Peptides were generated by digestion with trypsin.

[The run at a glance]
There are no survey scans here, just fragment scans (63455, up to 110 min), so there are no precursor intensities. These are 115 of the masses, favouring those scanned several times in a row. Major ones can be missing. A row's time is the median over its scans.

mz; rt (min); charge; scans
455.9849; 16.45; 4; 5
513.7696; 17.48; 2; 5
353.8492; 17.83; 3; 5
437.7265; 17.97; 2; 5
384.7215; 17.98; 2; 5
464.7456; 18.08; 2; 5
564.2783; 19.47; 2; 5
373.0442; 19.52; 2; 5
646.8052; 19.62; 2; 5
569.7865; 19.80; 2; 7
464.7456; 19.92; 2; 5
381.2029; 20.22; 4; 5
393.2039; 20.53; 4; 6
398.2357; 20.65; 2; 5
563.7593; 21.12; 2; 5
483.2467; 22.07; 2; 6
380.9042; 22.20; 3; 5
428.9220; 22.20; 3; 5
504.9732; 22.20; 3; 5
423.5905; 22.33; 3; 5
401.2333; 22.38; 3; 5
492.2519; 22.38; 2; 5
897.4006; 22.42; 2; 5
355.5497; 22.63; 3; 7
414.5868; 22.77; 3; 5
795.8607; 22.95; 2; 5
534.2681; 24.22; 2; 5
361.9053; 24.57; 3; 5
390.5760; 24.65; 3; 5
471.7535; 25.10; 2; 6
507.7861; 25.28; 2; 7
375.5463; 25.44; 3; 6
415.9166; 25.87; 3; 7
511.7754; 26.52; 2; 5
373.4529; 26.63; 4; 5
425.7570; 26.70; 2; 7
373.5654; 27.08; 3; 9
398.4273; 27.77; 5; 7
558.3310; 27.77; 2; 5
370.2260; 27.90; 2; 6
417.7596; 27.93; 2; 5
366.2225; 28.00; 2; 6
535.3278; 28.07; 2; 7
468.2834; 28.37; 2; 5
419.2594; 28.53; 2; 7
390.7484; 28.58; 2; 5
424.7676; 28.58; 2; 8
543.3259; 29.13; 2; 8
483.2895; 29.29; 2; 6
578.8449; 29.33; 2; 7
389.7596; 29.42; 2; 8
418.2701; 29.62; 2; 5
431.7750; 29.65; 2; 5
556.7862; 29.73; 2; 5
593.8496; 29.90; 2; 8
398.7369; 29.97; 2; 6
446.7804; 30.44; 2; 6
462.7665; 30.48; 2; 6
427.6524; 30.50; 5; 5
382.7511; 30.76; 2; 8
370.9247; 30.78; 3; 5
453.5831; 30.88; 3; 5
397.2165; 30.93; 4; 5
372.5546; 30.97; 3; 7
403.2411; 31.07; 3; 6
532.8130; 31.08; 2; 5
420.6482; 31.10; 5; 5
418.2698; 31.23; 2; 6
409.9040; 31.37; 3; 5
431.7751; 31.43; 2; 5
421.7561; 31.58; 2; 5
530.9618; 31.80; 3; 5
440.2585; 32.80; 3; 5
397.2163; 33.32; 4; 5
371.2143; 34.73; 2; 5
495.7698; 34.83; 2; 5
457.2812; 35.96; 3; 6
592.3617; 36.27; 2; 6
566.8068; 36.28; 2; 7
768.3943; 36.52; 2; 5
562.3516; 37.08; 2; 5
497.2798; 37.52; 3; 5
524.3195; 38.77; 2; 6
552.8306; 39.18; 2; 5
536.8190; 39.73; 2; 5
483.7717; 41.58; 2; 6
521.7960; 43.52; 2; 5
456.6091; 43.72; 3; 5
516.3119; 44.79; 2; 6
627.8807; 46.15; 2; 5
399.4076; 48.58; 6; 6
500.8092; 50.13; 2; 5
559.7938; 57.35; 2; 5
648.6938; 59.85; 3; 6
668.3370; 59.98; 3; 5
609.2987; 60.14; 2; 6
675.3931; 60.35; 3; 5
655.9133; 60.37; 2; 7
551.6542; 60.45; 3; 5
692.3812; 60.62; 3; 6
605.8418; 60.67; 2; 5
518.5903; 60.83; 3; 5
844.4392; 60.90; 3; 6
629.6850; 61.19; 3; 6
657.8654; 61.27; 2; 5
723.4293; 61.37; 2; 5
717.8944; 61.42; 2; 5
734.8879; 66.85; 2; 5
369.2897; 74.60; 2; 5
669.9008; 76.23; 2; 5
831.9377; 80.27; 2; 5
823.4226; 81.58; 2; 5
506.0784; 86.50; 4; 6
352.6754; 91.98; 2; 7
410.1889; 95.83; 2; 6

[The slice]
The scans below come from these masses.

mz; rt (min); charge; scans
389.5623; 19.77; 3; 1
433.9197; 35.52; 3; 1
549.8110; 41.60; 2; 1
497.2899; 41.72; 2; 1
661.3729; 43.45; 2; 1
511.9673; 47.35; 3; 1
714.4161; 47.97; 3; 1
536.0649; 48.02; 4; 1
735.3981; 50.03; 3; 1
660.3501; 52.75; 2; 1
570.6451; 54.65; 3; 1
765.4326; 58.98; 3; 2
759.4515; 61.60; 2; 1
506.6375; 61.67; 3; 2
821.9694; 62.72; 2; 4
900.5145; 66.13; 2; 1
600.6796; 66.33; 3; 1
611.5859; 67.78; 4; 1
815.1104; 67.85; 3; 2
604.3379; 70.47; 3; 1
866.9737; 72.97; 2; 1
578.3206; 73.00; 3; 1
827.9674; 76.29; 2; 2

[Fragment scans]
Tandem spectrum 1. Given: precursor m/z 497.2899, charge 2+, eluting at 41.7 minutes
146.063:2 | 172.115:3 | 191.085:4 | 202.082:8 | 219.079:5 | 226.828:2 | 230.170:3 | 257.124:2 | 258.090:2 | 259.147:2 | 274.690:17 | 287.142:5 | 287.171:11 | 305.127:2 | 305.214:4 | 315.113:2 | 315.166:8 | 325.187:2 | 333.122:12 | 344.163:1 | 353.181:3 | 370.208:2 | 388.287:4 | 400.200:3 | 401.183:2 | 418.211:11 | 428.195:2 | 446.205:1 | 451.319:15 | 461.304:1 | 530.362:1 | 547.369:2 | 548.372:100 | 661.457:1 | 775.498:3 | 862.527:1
Ranking: {"MSGGLPK(tmtpro)": 0.99}
Ions assigned:
191.09,a2
202.08,internal-SGG
219.08,b2
258.09,b3-18
305.13,a4
305.21,intact tag
315.11,b4-18
315.17,internal-SGGL
325.19,internal-GGLP
333.12,b4
418.21,a5
428.20,b5-18
446.21,b5
451.32,y1
530.36,y2-18
548.37,y2
661.46,y3
775.50,y5
862.53,y6

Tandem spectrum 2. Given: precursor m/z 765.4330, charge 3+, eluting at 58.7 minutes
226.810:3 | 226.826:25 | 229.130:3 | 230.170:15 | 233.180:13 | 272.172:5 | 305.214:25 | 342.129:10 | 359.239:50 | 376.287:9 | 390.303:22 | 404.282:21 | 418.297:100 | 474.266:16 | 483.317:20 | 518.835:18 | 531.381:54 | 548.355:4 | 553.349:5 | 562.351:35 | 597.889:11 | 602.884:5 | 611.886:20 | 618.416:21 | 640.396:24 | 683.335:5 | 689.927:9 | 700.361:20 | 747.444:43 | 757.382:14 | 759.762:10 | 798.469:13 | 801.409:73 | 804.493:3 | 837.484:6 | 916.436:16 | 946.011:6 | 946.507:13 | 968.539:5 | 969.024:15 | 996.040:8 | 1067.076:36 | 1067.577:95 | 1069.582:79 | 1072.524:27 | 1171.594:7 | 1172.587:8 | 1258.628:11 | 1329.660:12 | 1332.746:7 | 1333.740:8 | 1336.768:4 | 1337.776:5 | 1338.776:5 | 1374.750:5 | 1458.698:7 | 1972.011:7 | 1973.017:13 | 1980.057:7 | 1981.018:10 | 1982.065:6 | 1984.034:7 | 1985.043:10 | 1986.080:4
Ranking: {"(tmtpro)-VK(tmtpro)EASVGVDTPEDLAR": 0.99}
Ions assigned:
229.13,y2-17
305.21,intact tag
342.13,internal-PED
359.24,y3
376.29,a1
404.28,b1
474.27,y4
483.32,b3^2
518.84,b4^2
553.35,b5-18^2
562.35,b5^2
602.88,b6-18^2
611.89,b6^2
640.40,b7^2
683.34,y6-17
689.93,b8^2
700.36,y6
747.44,b9^2
759.76,p-17^3
801.41,y7
837.48,b11-18^2
916.44,y8
946.01,y15^2
1072.52,y10
1171.59,y11
1172.59,y11 M+1
1258.63,y12
1329.66,y13
1458.70,y14

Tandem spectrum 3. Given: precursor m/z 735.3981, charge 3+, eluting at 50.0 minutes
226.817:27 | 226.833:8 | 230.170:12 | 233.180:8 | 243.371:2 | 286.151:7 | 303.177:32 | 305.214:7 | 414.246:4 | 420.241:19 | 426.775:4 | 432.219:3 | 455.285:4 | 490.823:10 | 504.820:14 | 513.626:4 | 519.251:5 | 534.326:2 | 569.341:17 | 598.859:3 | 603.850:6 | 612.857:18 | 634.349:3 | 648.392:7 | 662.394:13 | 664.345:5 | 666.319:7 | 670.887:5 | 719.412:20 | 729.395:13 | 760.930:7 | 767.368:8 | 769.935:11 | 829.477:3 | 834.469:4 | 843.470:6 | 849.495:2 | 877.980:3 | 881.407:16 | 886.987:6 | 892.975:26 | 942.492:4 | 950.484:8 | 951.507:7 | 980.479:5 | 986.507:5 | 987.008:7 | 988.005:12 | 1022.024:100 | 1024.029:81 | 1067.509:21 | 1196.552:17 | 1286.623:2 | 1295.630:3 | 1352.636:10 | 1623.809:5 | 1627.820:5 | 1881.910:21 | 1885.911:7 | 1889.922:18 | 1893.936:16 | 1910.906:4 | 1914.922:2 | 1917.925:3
Ranking: {"(tmtpro)-DK(tmtpro)GVESVNTFSEQR": 0.99}
Ions assigned:
286.15,y2-17
303.18,y2
305.21,intact tag
420.24,b1
426.78,b2^2
432.22,y3
455.29,b3^2
504.82,b4^2
519.25,y4
569.34,b5^2
603.85,b6-18^2
612.86,b6^2
662.39,b7^2
666.32,y5
719.41,b8^2
729.40,p-18^3
760.93,b9-18^2
767.37,y6
769.94,b9^2
834.47,b10-18^2
843.47,b10^2
877.98,b11-18^2
881.41,y7
886.99,b11^2
892.98,y13^2
951.51,b12^2
980.48,y8
1067.51,y9
1196.55,y10
1295.63,y11
1352.64,y12

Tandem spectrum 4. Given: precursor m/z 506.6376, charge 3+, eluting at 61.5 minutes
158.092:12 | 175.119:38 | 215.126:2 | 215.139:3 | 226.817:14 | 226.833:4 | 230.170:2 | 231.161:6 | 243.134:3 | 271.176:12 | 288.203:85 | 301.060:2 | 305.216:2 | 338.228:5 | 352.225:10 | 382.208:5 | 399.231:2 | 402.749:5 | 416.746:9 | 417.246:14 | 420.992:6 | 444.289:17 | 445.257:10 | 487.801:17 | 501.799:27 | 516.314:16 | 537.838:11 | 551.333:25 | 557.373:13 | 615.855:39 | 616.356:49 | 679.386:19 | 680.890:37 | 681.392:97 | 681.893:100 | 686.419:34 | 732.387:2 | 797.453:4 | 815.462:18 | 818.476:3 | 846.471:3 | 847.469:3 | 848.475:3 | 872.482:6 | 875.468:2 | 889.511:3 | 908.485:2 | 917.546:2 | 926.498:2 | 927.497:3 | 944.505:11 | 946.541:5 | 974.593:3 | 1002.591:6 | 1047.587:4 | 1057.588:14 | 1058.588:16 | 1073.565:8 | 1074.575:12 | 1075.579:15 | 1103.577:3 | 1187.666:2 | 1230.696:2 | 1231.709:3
Ranking: {"(tmtpro)-RLEEGLVELR": 0.99}
Ions assigned:
158.09,y1-17
175.12,y1
215.14,internal-LE-28
231.16,b1^2
243.13,internal-LE
271.18,y2-17
288.20,y2
305.22,intact tag
352.23,b3^2
399.23,y3-18
416.75,b4^2
417.25,y3
445.26,b5^2
501.80,b6^2
516.31,y4
551.33,b7^2
557.37,b2-17
615.86,b8^2
616.36,b8^2 M+1
686.42,y6
797.45,y7-18
815.46,y7
872.48,b5-17
889.51,b5
926.50,y8-18
927.50,y8-18 M+1
944.51,y8
974.59,a6
1002.59,b6
1057.59,y9
1058.59,y9 M+1
1230.70,b8
1231.71,b8 M+1

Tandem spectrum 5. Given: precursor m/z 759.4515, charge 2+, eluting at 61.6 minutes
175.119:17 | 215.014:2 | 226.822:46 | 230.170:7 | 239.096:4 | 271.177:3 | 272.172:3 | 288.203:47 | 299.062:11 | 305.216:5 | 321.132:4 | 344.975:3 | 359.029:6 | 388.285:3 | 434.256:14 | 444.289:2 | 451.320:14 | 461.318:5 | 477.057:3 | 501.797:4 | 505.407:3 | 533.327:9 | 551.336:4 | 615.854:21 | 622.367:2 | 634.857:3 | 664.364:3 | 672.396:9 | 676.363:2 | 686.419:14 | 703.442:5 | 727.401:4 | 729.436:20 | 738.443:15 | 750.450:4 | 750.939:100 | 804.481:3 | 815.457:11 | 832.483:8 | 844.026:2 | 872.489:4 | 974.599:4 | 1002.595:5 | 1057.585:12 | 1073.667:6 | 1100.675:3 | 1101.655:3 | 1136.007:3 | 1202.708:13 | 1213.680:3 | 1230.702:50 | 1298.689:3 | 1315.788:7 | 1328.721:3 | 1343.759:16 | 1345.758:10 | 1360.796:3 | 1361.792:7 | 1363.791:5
The same neutral mass as scan 4, at another charge and at about the same time. Shared peaks include scan 4's b7^2, b8, b8^2, y1, y2, y6, y7 and y9.
Ranking: {"(tmtpro)-RLEEGLVELR": 0.99}
Ions assigned:
175.12,y1
271.18,y2-17
288.20,y2
305.22,intact tag
461.32,b1
501.80,b6^2
551.34,b7^2
615.85,b8^2
672.40,b9^2
686.42,y6
703.44,b3
750.45,p-18^2
750.94,p-17^2
815.46,y7
832.48,b4
872.49,b5-17
974.60,a6
1002.60,b6
1057.59,y9
1073.67,a7
1101.66,b7
1202.71,a8
1213.68,b8-17
1230.70,b8

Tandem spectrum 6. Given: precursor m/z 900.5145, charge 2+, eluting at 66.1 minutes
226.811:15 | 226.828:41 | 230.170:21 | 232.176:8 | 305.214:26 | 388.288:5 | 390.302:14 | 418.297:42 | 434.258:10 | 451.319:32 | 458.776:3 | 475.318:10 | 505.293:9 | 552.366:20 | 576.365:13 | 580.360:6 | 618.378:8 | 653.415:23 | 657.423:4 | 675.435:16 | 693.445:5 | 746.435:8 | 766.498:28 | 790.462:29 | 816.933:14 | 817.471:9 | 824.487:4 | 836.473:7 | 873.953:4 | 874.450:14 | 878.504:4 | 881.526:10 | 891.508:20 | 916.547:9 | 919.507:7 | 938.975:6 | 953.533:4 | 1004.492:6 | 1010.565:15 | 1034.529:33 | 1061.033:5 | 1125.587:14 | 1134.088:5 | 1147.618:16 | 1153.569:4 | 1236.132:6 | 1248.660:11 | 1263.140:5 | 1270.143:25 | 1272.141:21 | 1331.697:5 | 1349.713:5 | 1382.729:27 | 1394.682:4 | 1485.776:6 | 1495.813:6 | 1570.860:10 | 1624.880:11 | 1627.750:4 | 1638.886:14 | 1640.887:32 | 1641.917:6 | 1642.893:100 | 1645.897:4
Ranking: {"(tmtpro)-IGTVDEDLTTK(tmtpro)": 0.99}
Ions assigned:
305.21,intact tag
390.30,a1
418.30,b1
451.32,y1
475.32,b2
552.37,y2
576.37,b3
653.42,y3
657.42,b4-18
675.44,b4
766.50,y4
790.46,b5
881.53,y5
891.51,p-18^2
919.51,b6
1010.57,y6
1034.53,b7
1125.59,y7
1147.62,b8
1248.66,b9
1331.70,b10-18
1349.71,b10
1382.73,y10
Apparently also in the isolation window: (tmtpro)-EALQAVYARPNDDEMIEK(tmtpro) (3+), giving b2 505.29, y2 580.36, b3 618.38, y3 693.45, b4 746.44, b5 817.47, y4 824.49, y5 953.53, y9 1394.68

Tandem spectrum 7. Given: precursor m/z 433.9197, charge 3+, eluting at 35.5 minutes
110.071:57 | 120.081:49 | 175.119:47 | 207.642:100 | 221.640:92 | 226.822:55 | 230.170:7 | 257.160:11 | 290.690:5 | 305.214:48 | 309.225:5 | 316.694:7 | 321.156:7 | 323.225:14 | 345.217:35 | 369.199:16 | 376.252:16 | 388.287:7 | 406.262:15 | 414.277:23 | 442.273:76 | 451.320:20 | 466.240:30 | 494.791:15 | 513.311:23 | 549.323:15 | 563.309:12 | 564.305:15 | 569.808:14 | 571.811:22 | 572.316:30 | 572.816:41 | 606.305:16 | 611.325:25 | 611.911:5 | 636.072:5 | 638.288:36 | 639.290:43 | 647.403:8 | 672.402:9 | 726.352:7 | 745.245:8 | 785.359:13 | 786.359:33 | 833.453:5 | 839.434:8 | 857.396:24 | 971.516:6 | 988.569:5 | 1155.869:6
Ranking: {"(tmtpro)-RLDIEGHR": 0.90}
Ions assigned:
110.07,imm(H)
175.12,y1
305.21,intact tag
345.22,b3^2
369.20,y3
494.79,b6^2
611.33,y5
672.40,b3-17
726.35,y6
839.43,y7
988.57,b6

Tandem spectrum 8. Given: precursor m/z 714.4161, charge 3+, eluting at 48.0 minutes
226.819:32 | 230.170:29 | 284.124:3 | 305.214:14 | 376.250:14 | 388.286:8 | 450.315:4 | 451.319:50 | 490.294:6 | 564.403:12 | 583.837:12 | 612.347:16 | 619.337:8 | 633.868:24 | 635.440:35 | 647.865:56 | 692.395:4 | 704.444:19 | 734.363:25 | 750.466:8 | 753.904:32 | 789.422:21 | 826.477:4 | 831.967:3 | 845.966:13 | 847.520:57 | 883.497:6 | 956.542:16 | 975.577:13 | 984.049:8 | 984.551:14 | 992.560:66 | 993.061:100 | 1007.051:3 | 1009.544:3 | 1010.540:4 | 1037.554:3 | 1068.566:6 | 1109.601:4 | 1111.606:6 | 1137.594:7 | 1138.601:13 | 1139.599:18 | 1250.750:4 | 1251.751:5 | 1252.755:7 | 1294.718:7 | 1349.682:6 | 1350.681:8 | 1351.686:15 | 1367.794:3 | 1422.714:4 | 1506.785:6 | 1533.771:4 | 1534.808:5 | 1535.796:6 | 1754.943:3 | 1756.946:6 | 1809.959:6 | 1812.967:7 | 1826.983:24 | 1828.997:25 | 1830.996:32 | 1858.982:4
Ranking: {"(tmtpro)-ANEDK(tmtpro)GAPDAIK(tmtpro)": 0.99}
Ions assigned:
284.12,internal-APD
305.21,intact tag
376.25,b1
451.32,y1
490.29,b2
564.40,y2
583.84,b5^2
612.35,b6^2
619.34,b3
635.44,y3
647.87,b7^2
704.44,y8^2
734.36,b4
750.47,y4
753.90,b9^2
789.42,b10^2
826.48,y10^2
845.97,b11^2
847.52,y5
883.50,y11^2
975.58,y7
1294.72,b7

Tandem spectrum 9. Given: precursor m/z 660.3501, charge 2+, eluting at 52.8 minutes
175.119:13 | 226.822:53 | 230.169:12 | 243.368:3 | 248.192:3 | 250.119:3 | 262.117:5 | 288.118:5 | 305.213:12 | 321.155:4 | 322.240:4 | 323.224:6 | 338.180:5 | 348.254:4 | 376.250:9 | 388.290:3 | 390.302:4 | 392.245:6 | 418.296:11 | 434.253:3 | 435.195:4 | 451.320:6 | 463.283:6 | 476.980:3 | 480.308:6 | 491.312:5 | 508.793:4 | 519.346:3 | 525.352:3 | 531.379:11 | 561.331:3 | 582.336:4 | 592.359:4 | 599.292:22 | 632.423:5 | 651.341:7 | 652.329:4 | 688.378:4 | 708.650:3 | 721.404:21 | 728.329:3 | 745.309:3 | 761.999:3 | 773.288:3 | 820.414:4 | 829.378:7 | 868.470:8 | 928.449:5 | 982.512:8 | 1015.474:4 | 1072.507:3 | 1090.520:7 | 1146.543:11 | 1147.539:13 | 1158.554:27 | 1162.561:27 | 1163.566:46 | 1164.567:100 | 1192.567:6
Ranking: {"(tmtpro)-SVTEFNYR": 0.99}
Ions assigned:
175.12,y1
305.21,intact tag
321.16,y2-17
338.18,y2
392.25,b1
435.20,y3-17
491.31,b2
592.36,b3
599.29,y4
651.34,p-18^2
721.40,b4
728.33,y5
829.38,y6
868.47,b5
928.45,y7
982.51,b6

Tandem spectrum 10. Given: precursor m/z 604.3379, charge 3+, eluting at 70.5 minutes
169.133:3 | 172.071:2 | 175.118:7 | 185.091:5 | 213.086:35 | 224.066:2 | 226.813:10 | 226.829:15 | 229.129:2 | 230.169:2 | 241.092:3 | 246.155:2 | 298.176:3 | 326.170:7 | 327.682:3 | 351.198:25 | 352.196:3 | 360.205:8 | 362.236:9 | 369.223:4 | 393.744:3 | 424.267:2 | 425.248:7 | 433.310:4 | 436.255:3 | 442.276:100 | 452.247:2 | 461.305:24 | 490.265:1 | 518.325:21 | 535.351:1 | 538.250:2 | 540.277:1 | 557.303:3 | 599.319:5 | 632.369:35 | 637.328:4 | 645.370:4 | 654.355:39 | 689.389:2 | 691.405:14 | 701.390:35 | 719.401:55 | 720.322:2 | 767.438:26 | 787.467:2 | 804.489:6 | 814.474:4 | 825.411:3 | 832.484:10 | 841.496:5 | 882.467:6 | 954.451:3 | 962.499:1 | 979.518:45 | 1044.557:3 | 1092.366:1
Ranking: {"(tmtpro)-GVGNSIPDIPDPVAR": 0.99}
Ions assigned:
172.07,internal-GN
175.12,y1
185.09,internal-PD-28
213.09,internal-PD
229.13,y2-17
246.16,y2
298.18,internal-SIP
326.17,internal-IPD
327.68,y6^2
362.24,b1
424.27,y4-18
425.25,y4-17
433.31,a2
442.28,y4
461.31,b2
490.27,y9^2
518.33,b3
538.25,internal-PDIPD
540.28,y5-17
557.30,y5
632.37,b4
637.33,y6-17
654.36,y6
691.41,a5
701.39,b5-18
719.40,b5
767.44,y7
804.49,a6
814.47,b6-18
832.48,b6
882.47,y8
962.50,y9-17
979.52,y9
1044.56,b8

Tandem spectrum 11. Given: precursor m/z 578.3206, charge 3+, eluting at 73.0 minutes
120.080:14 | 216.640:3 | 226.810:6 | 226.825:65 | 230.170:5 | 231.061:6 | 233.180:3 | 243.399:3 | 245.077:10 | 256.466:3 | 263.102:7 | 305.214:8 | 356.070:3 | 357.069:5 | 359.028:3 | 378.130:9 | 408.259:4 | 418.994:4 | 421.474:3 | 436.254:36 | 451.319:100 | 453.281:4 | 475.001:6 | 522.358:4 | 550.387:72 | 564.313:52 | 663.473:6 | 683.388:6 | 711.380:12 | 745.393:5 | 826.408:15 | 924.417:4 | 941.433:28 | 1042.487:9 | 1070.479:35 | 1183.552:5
Ranking: {"(tmtpro)-MQFDDELVK(tmtpro)": 0.99}
Ions assigned:
120.08,imm(F)
231.06,internal-DD
245.08,internal-DE
263.10,internal-FD
305.21,intact tag
378.13,internal-FDD
408.26,a1
436.25,b1
451.32,y1
550.39,y2
564.31,b2
663.47,y3
683.39,a3
711.38,b3
826.41,b4
941.43,b5
1042.49,a6
1070.48,b6
1183.55,b7

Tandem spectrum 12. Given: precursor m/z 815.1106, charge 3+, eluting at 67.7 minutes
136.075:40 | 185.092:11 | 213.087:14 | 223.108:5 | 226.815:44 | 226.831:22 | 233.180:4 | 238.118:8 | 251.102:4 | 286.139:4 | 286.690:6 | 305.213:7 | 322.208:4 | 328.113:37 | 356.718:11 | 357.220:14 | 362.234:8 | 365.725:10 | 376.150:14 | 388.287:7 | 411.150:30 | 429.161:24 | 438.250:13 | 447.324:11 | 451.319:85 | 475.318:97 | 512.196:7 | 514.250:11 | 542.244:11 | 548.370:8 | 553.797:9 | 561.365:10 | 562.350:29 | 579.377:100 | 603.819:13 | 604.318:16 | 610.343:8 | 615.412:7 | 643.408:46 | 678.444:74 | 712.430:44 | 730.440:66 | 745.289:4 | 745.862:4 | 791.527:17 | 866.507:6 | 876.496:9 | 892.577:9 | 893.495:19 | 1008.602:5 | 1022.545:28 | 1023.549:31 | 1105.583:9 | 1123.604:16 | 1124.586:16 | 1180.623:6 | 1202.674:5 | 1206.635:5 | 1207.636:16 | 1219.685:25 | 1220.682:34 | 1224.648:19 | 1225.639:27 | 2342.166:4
Ranking: {"(tmtpro)-GLPASYETTPDDTLVQK(tmtpro)": 0.99}
Ions assigned:
136.08,imm(Y)
185.09,internal-PD-28
213.09,internal-PD
223.11,internal-SY-28
251.10,internal-SY
305.21,intact tag
328.11,internal-PDD
362.23,b1
429.16,internal-TPDD
447.32,a2
451.32,y1
475.32,b2
542.24,internal-PDDTL
561.37,y2-18
562.35,y2-17
579.38,y2
610.34,y8^2
615.41,a4
643.41,b4
678.44,y3
712.43,b5-18
730.44,b5
791.53,y4
892.58,y5
893.50,b6
1022.55,b7
1023.55,b7 M+1
1105.58,b8-18
1206.64,b9-18
1219.69,y8
1220.68,y8 M+1
1224.65,b9

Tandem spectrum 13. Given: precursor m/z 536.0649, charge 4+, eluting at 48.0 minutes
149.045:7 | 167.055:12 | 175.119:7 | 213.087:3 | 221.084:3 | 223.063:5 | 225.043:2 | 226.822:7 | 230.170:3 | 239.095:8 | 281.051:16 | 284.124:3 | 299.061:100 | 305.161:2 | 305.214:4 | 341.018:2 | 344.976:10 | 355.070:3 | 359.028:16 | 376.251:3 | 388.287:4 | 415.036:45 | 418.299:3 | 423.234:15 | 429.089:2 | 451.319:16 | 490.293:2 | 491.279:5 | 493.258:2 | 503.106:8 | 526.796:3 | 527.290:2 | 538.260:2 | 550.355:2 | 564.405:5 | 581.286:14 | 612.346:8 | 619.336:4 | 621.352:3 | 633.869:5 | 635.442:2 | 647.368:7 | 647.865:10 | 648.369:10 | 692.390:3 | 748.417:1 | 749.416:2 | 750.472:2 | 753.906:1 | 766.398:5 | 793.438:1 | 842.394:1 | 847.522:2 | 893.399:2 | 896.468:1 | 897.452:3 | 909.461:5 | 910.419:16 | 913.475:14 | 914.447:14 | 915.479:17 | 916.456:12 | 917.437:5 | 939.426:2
The same neutral mass as scan 8, at another charge and at about the same time. Shared peaks include that scan's b6^2, b7^2, b9^2, y1, y2, y3, y4 and y5.
Ranking: {"(tmtpro)-ANEDK(tmtpro)GAPDAIK(tmtpro)": 0.90}
Ions assigned:
305.21,intact tag
376.25,b1
451.32,y1
490.29,b2
564.41,y2
612.35,b6^2
619.34,b3
635.44,y3
647.87,b7^2
648.37,b7^2 M+1
750.47,y4
753.91,b9^2
847.52,y5

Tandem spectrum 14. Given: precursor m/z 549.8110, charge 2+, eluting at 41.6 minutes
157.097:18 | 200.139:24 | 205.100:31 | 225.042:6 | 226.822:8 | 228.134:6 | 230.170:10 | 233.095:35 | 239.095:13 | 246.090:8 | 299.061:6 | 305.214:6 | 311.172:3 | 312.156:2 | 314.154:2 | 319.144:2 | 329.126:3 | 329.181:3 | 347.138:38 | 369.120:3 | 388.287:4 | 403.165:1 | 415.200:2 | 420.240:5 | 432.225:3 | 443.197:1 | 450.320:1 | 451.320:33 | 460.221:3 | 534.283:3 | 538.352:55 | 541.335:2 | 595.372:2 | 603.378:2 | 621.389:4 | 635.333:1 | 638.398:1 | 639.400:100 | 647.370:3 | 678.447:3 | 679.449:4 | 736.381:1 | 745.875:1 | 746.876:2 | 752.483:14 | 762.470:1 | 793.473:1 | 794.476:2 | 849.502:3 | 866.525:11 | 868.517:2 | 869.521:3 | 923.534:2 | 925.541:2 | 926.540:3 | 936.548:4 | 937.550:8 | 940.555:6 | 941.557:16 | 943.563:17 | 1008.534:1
Ranking: {"TMNITSK(tmtpro)": 0.98}
Ions assigned:
200.14,internal-NI-28
205.10,a2
228.13,internal-NI
233.10,b2
246.09,internal-MN
305.21,intact tag
311.17,internal-NIT-18
319.14,a3
329.13,b3-18
329.18,internal-NIT
347.14,b3
432.23,a4
443.20,b4-17
451.32,y1
460.22,b4
538.35,y2
621.39,y3-18
639.40,y3
752.48,y4
849.50,y5-17
866.53,y5

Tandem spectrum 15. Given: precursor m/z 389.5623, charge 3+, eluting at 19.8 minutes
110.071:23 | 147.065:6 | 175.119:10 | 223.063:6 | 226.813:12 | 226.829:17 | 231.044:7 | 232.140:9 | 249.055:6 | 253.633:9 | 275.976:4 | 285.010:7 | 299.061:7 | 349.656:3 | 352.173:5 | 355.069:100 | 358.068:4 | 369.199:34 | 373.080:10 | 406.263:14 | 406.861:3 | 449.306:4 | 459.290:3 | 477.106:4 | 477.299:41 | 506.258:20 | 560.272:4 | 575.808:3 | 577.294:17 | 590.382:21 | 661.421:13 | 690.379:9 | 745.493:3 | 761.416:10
Ranking: {"(tmtpro)-TAIAHHGR": 0.99}
Ions assigned:
110.07,imm(H)
175.12,y1
232.14,y2
253.63,y4^2
352.17,y3-17
369.20,y3
406.26,b1
449.31,a2
459.29,b2-18
477.30,b2
506.26,y4
560.27,y5-17
577.29,y5
590.38,b3
661.42,b4
690.38,y6
761.42,y7

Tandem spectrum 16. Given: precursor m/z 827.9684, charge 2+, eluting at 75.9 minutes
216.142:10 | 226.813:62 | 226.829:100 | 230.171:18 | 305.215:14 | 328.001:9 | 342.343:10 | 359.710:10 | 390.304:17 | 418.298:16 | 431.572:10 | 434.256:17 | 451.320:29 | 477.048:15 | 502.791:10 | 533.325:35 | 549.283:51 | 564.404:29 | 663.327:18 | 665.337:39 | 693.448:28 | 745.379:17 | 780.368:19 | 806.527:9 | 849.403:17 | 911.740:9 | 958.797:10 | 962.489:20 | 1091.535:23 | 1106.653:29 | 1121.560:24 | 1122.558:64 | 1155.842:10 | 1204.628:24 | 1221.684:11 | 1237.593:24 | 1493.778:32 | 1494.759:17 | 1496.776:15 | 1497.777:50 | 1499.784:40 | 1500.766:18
Ranking: {"(tmtpro)-EN(deam)NWLEIK(tmtpro)": 0.99}
Ions assigned:
305.22,intact tag
434.26,b1
451.32,y1
549.28,b2
564.40,y2
663.33,b3
693.45,y3
806.53,y4
849.40,b4
962.49,b5
1091.54,b6
1106.65,y6
1204.63,b7
1221.68,y7

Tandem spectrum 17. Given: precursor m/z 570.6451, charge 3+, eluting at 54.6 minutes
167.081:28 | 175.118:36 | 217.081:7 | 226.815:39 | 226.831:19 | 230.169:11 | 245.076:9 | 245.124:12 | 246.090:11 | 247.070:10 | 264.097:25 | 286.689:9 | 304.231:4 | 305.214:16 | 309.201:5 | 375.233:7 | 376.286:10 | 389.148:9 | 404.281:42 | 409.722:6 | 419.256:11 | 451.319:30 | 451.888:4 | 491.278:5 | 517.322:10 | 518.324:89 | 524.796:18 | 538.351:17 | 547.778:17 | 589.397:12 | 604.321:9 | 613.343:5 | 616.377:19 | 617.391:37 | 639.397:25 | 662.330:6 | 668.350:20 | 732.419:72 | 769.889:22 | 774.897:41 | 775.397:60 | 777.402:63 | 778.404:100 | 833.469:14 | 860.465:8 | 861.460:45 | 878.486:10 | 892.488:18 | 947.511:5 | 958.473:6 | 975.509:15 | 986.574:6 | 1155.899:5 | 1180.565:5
Ranking: {"(tmtpro)-NNERFELQLSR": 0.99}
Ions assigned:
175.12,y1
245.12,y2-17
305.21,intact tag
375.23,y3
409.72,b4^2
419.26,b1
524.80,y8^2
547.78,b6^2
604.32,b7^2
616.38,y5
668.35,b8^2
892.49,y7

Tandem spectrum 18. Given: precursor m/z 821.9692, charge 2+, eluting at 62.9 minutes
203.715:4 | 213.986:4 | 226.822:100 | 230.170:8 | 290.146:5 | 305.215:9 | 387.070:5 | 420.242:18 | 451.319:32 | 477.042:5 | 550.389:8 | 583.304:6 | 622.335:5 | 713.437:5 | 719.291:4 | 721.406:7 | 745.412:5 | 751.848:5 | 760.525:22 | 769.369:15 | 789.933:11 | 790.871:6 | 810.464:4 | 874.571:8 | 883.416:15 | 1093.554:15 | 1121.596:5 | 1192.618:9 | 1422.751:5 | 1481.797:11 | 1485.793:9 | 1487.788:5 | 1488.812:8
Ranking: {"(tmtpro)-DYADNPLVK(tmtpro)": 0.99}
Ions assigned:
305.22,intact tag
420.24,b1
451.32,y1
550.39,y2
583.30,b2
760.53,y4
769.37,b4
874.57,y5
883.42,b5
1093.55,b7
1192.62,b8

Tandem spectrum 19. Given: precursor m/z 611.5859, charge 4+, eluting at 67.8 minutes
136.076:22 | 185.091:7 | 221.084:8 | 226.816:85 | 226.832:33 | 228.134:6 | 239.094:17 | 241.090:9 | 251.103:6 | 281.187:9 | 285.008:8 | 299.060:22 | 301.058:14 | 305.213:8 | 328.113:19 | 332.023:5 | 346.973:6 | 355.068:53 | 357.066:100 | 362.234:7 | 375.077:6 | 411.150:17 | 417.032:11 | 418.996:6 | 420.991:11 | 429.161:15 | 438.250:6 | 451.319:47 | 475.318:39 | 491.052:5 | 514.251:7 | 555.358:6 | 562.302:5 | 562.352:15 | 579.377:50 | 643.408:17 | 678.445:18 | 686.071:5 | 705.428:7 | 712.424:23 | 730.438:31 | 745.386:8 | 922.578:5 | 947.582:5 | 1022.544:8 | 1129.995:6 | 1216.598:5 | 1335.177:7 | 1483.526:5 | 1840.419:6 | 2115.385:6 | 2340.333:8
The same neutral mass as scan 12, in a different charge state and at about the same time. The peaks in common include that scan's b1, b2, b4, b5, b7, y1, y2 and y3.
Ranking: {"(tmtpro)-GLPASYETTPDDTLVQK(tmtpro)": 0.99}
Ions assigned:
136.08,imm(Y)
305.21,intact tag
328.11,internal-PDD
362.23,b1
429.16,internal-TPDD
451.32,y1
475.32,b2
562.35,y2-17
579.38,y2
643.41,b4
678.45,y3
712.42,b5-18
730.44,b5
1022.54,b7

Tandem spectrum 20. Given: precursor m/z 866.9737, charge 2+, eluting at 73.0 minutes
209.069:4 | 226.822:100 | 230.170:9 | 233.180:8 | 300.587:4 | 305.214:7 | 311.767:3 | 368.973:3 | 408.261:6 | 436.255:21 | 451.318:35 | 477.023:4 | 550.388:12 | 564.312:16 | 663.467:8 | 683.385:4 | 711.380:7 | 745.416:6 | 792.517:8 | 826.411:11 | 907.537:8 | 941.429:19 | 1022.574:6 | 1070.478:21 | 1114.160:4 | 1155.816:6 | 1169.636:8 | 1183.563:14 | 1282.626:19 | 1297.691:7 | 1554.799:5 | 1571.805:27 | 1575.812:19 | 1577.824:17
The same neutral mass as scan 11, in a different charge state and at about the same time. Shared peaks include that scan's b3, b4, b5, b6, b7, y1, y2 and y3.
Ranking: {"(tmtpro)-MQFDDELVK(tmtpro)": 0.99}
Ions assigned:
305.21,intact tag
408.26,a1
436.26,b1
451.32,y1
550.39,y2
564.31,b2
663.47,y3
683.39,a3
711.38,b3
792.52,y4
826.41,b4
907.54,y5
941.43,b5
1022.57,y6
1070.48,b6
1169.64,y7
1183.56,b7
1282.63,b8
1297.69,y8

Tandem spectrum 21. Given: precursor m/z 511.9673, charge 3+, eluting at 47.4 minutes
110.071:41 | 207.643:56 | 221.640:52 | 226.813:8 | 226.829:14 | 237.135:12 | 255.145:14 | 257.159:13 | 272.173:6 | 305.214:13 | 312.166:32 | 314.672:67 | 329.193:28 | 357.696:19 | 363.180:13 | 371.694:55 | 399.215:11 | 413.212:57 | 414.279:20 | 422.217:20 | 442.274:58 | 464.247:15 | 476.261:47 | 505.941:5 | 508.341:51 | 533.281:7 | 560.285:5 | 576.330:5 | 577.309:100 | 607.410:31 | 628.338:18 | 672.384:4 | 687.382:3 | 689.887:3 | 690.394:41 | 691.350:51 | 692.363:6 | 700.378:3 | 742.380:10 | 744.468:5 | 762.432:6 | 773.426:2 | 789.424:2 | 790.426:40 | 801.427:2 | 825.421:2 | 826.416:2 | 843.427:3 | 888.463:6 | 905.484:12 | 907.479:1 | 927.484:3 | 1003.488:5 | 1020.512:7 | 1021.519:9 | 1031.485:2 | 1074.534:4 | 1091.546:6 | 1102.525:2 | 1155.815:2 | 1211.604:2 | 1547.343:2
Ranking: {"(tmtpro)-GDVDVHVGK(tmtpro)": 0.98}
Ions assigned:
110.07,imm(H)
305.21,intact tag
464.25,b6^2
508.34,y2
533.28,b8-18^2
576.33,b3
607.41,y3
744.47,y4
762.43,a5
790.43,b5
927.48,b6
Apparently also in the isolation window: (tmtpro)-HADNTLTFGPR (3+), giving y2 272.17, y3 329.19, y4 476.26, y5 577.31, b3 628.34, y6 690.39, b4 742.38, b5 843.43, y8 905.48, y9 1020.51, y10 1091.55

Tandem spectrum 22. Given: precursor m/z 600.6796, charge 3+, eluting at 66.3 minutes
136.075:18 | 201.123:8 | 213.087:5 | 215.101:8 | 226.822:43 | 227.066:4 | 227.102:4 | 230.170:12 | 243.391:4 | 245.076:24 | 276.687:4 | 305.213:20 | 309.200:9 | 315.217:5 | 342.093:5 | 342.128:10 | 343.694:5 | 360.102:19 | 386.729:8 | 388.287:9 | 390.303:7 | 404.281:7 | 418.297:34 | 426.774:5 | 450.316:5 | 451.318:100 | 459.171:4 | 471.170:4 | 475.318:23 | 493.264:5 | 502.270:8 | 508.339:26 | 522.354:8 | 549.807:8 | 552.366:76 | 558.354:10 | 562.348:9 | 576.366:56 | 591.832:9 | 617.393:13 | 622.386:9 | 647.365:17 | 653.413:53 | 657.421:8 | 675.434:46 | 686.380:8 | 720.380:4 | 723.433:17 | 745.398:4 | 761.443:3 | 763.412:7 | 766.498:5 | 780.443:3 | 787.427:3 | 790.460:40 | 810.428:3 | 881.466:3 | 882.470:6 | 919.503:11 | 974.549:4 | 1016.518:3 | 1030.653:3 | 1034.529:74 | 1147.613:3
The same neutral mass as scan 6, in a different charge state and at about the same time. Shared peaks include scan 6's b5, b6, b7, b8, y1, y2, y3 and y4.
Ranking: {"(tmtpro)-IGTVDEDLTTK(tmtpro)": 0.99}
Ions assigned:
201.12,internal-TV
215.10,internal-VD
227.07,internal-DE-18
245.08,internal-DE
276.69,y2^2
305.21,intact tag
342.09,internal-DED-18
360.10,internal-DED
390.30,a1
418.30,b1
451.32,y1
459.17,internal-VDED
475.32,b2
552.37,y2
558.35,b3-18
576.37,b3
653.41,y3
657.42,b4-18
675.43,b4
766.50,y4
790.46,b5
919.50,b6
1016.52,b7-18
1034.53,b7
1147.61,b8

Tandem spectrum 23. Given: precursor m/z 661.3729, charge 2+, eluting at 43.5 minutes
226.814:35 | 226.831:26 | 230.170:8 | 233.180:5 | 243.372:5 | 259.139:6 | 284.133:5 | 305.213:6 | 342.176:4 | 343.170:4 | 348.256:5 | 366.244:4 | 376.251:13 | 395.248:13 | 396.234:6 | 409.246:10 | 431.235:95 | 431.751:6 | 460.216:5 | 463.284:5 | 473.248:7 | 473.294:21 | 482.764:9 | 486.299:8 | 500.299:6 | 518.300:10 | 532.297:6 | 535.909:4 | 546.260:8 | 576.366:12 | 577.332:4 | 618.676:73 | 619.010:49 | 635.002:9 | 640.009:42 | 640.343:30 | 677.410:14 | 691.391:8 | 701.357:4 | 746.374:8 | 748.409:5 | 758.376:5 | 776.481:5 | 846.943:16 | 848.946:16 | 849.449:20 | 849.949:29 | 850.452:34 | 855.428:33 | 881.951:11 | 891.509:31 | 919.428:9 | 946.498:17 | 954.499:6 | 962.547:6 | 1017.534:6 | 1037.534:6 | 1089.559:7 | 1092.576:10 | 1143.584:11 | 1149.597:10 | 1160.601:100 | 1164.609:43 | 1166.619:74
Ranking: {"(tmtpro)-ASITVDAQGR": 0.99}
Ions assigned:
305.21,intact tag
343.17,y3-17
348.26,a1
376.25,b1
431.24,y4
463.28,b2
546.26,y5
576.37,b3
677.41,b4
746.37,y7
776.48,b5
891.51,b6
946.50,y9
962.55,b7

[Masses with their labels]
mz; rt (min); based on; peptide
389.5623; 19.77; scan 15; (tmtpro)-TAIAHHGR
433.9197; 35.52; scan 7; (tmtpro)-RLDIEGHR
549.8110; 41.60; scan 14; TMNITSK(tmtpro)
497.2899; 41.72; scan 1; MSGGLPK(tmtpro)
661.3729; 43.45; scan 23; (tmtpro)-ASITVDAQGR
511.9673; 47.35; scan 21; (tmtpro)-GDVDVHVGK(tmtpro)
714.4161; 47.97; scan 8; (tmtpro)-ANEDK(tmtpro)GAPDAIK(tmtpro)
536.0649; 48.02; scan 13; (tmtpro)-ANEDK(tmtpro)GAPDAIK(tmtpro)
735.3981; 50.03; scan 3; (tmtpro)-DK(tmtpro)GVESVNTFSEQR
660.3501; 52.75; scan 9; (tmtpro)-SVTEFNYR
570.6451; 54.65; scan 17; (tmtpro)-NNERFELQLSR
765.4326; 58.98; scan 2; (tmtpro)-VK(tmtpro)EASVGVDTPEDLAR
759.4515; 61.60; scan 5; (tmtpro)-RLEEGLVELR
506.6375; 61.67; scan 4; (tmtpro)-RLEEGLVELR
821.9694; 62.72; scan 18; (tmtpro)-DYADNPLVK(tmtpro)
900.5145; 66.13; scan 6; (tmtpro)-IGTVDEDLTTK(tmtpro)
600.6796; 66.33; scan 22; (tmtpro)-IGTVDEDLTTK(tmtpro)
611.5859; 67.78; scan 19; (tmtpro)-GLPASYETTPDDTLVQK(tmtpro)
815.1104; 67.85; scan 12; (tmtpro)-GLPASYETTPDDTLVQK(tmtpro)
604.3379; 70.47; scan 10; (tmtpro)-GVGNSIPDIPDPVAR
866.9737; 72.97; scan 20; (tmtpro)-MQFDDELVK(tmtpro)
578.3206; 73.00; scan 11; (tmtpro)-MQFDDELVK(tmtpro)
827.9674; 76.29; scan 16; (tmtpro)-EN(deam)NWLEIK(tmtpro)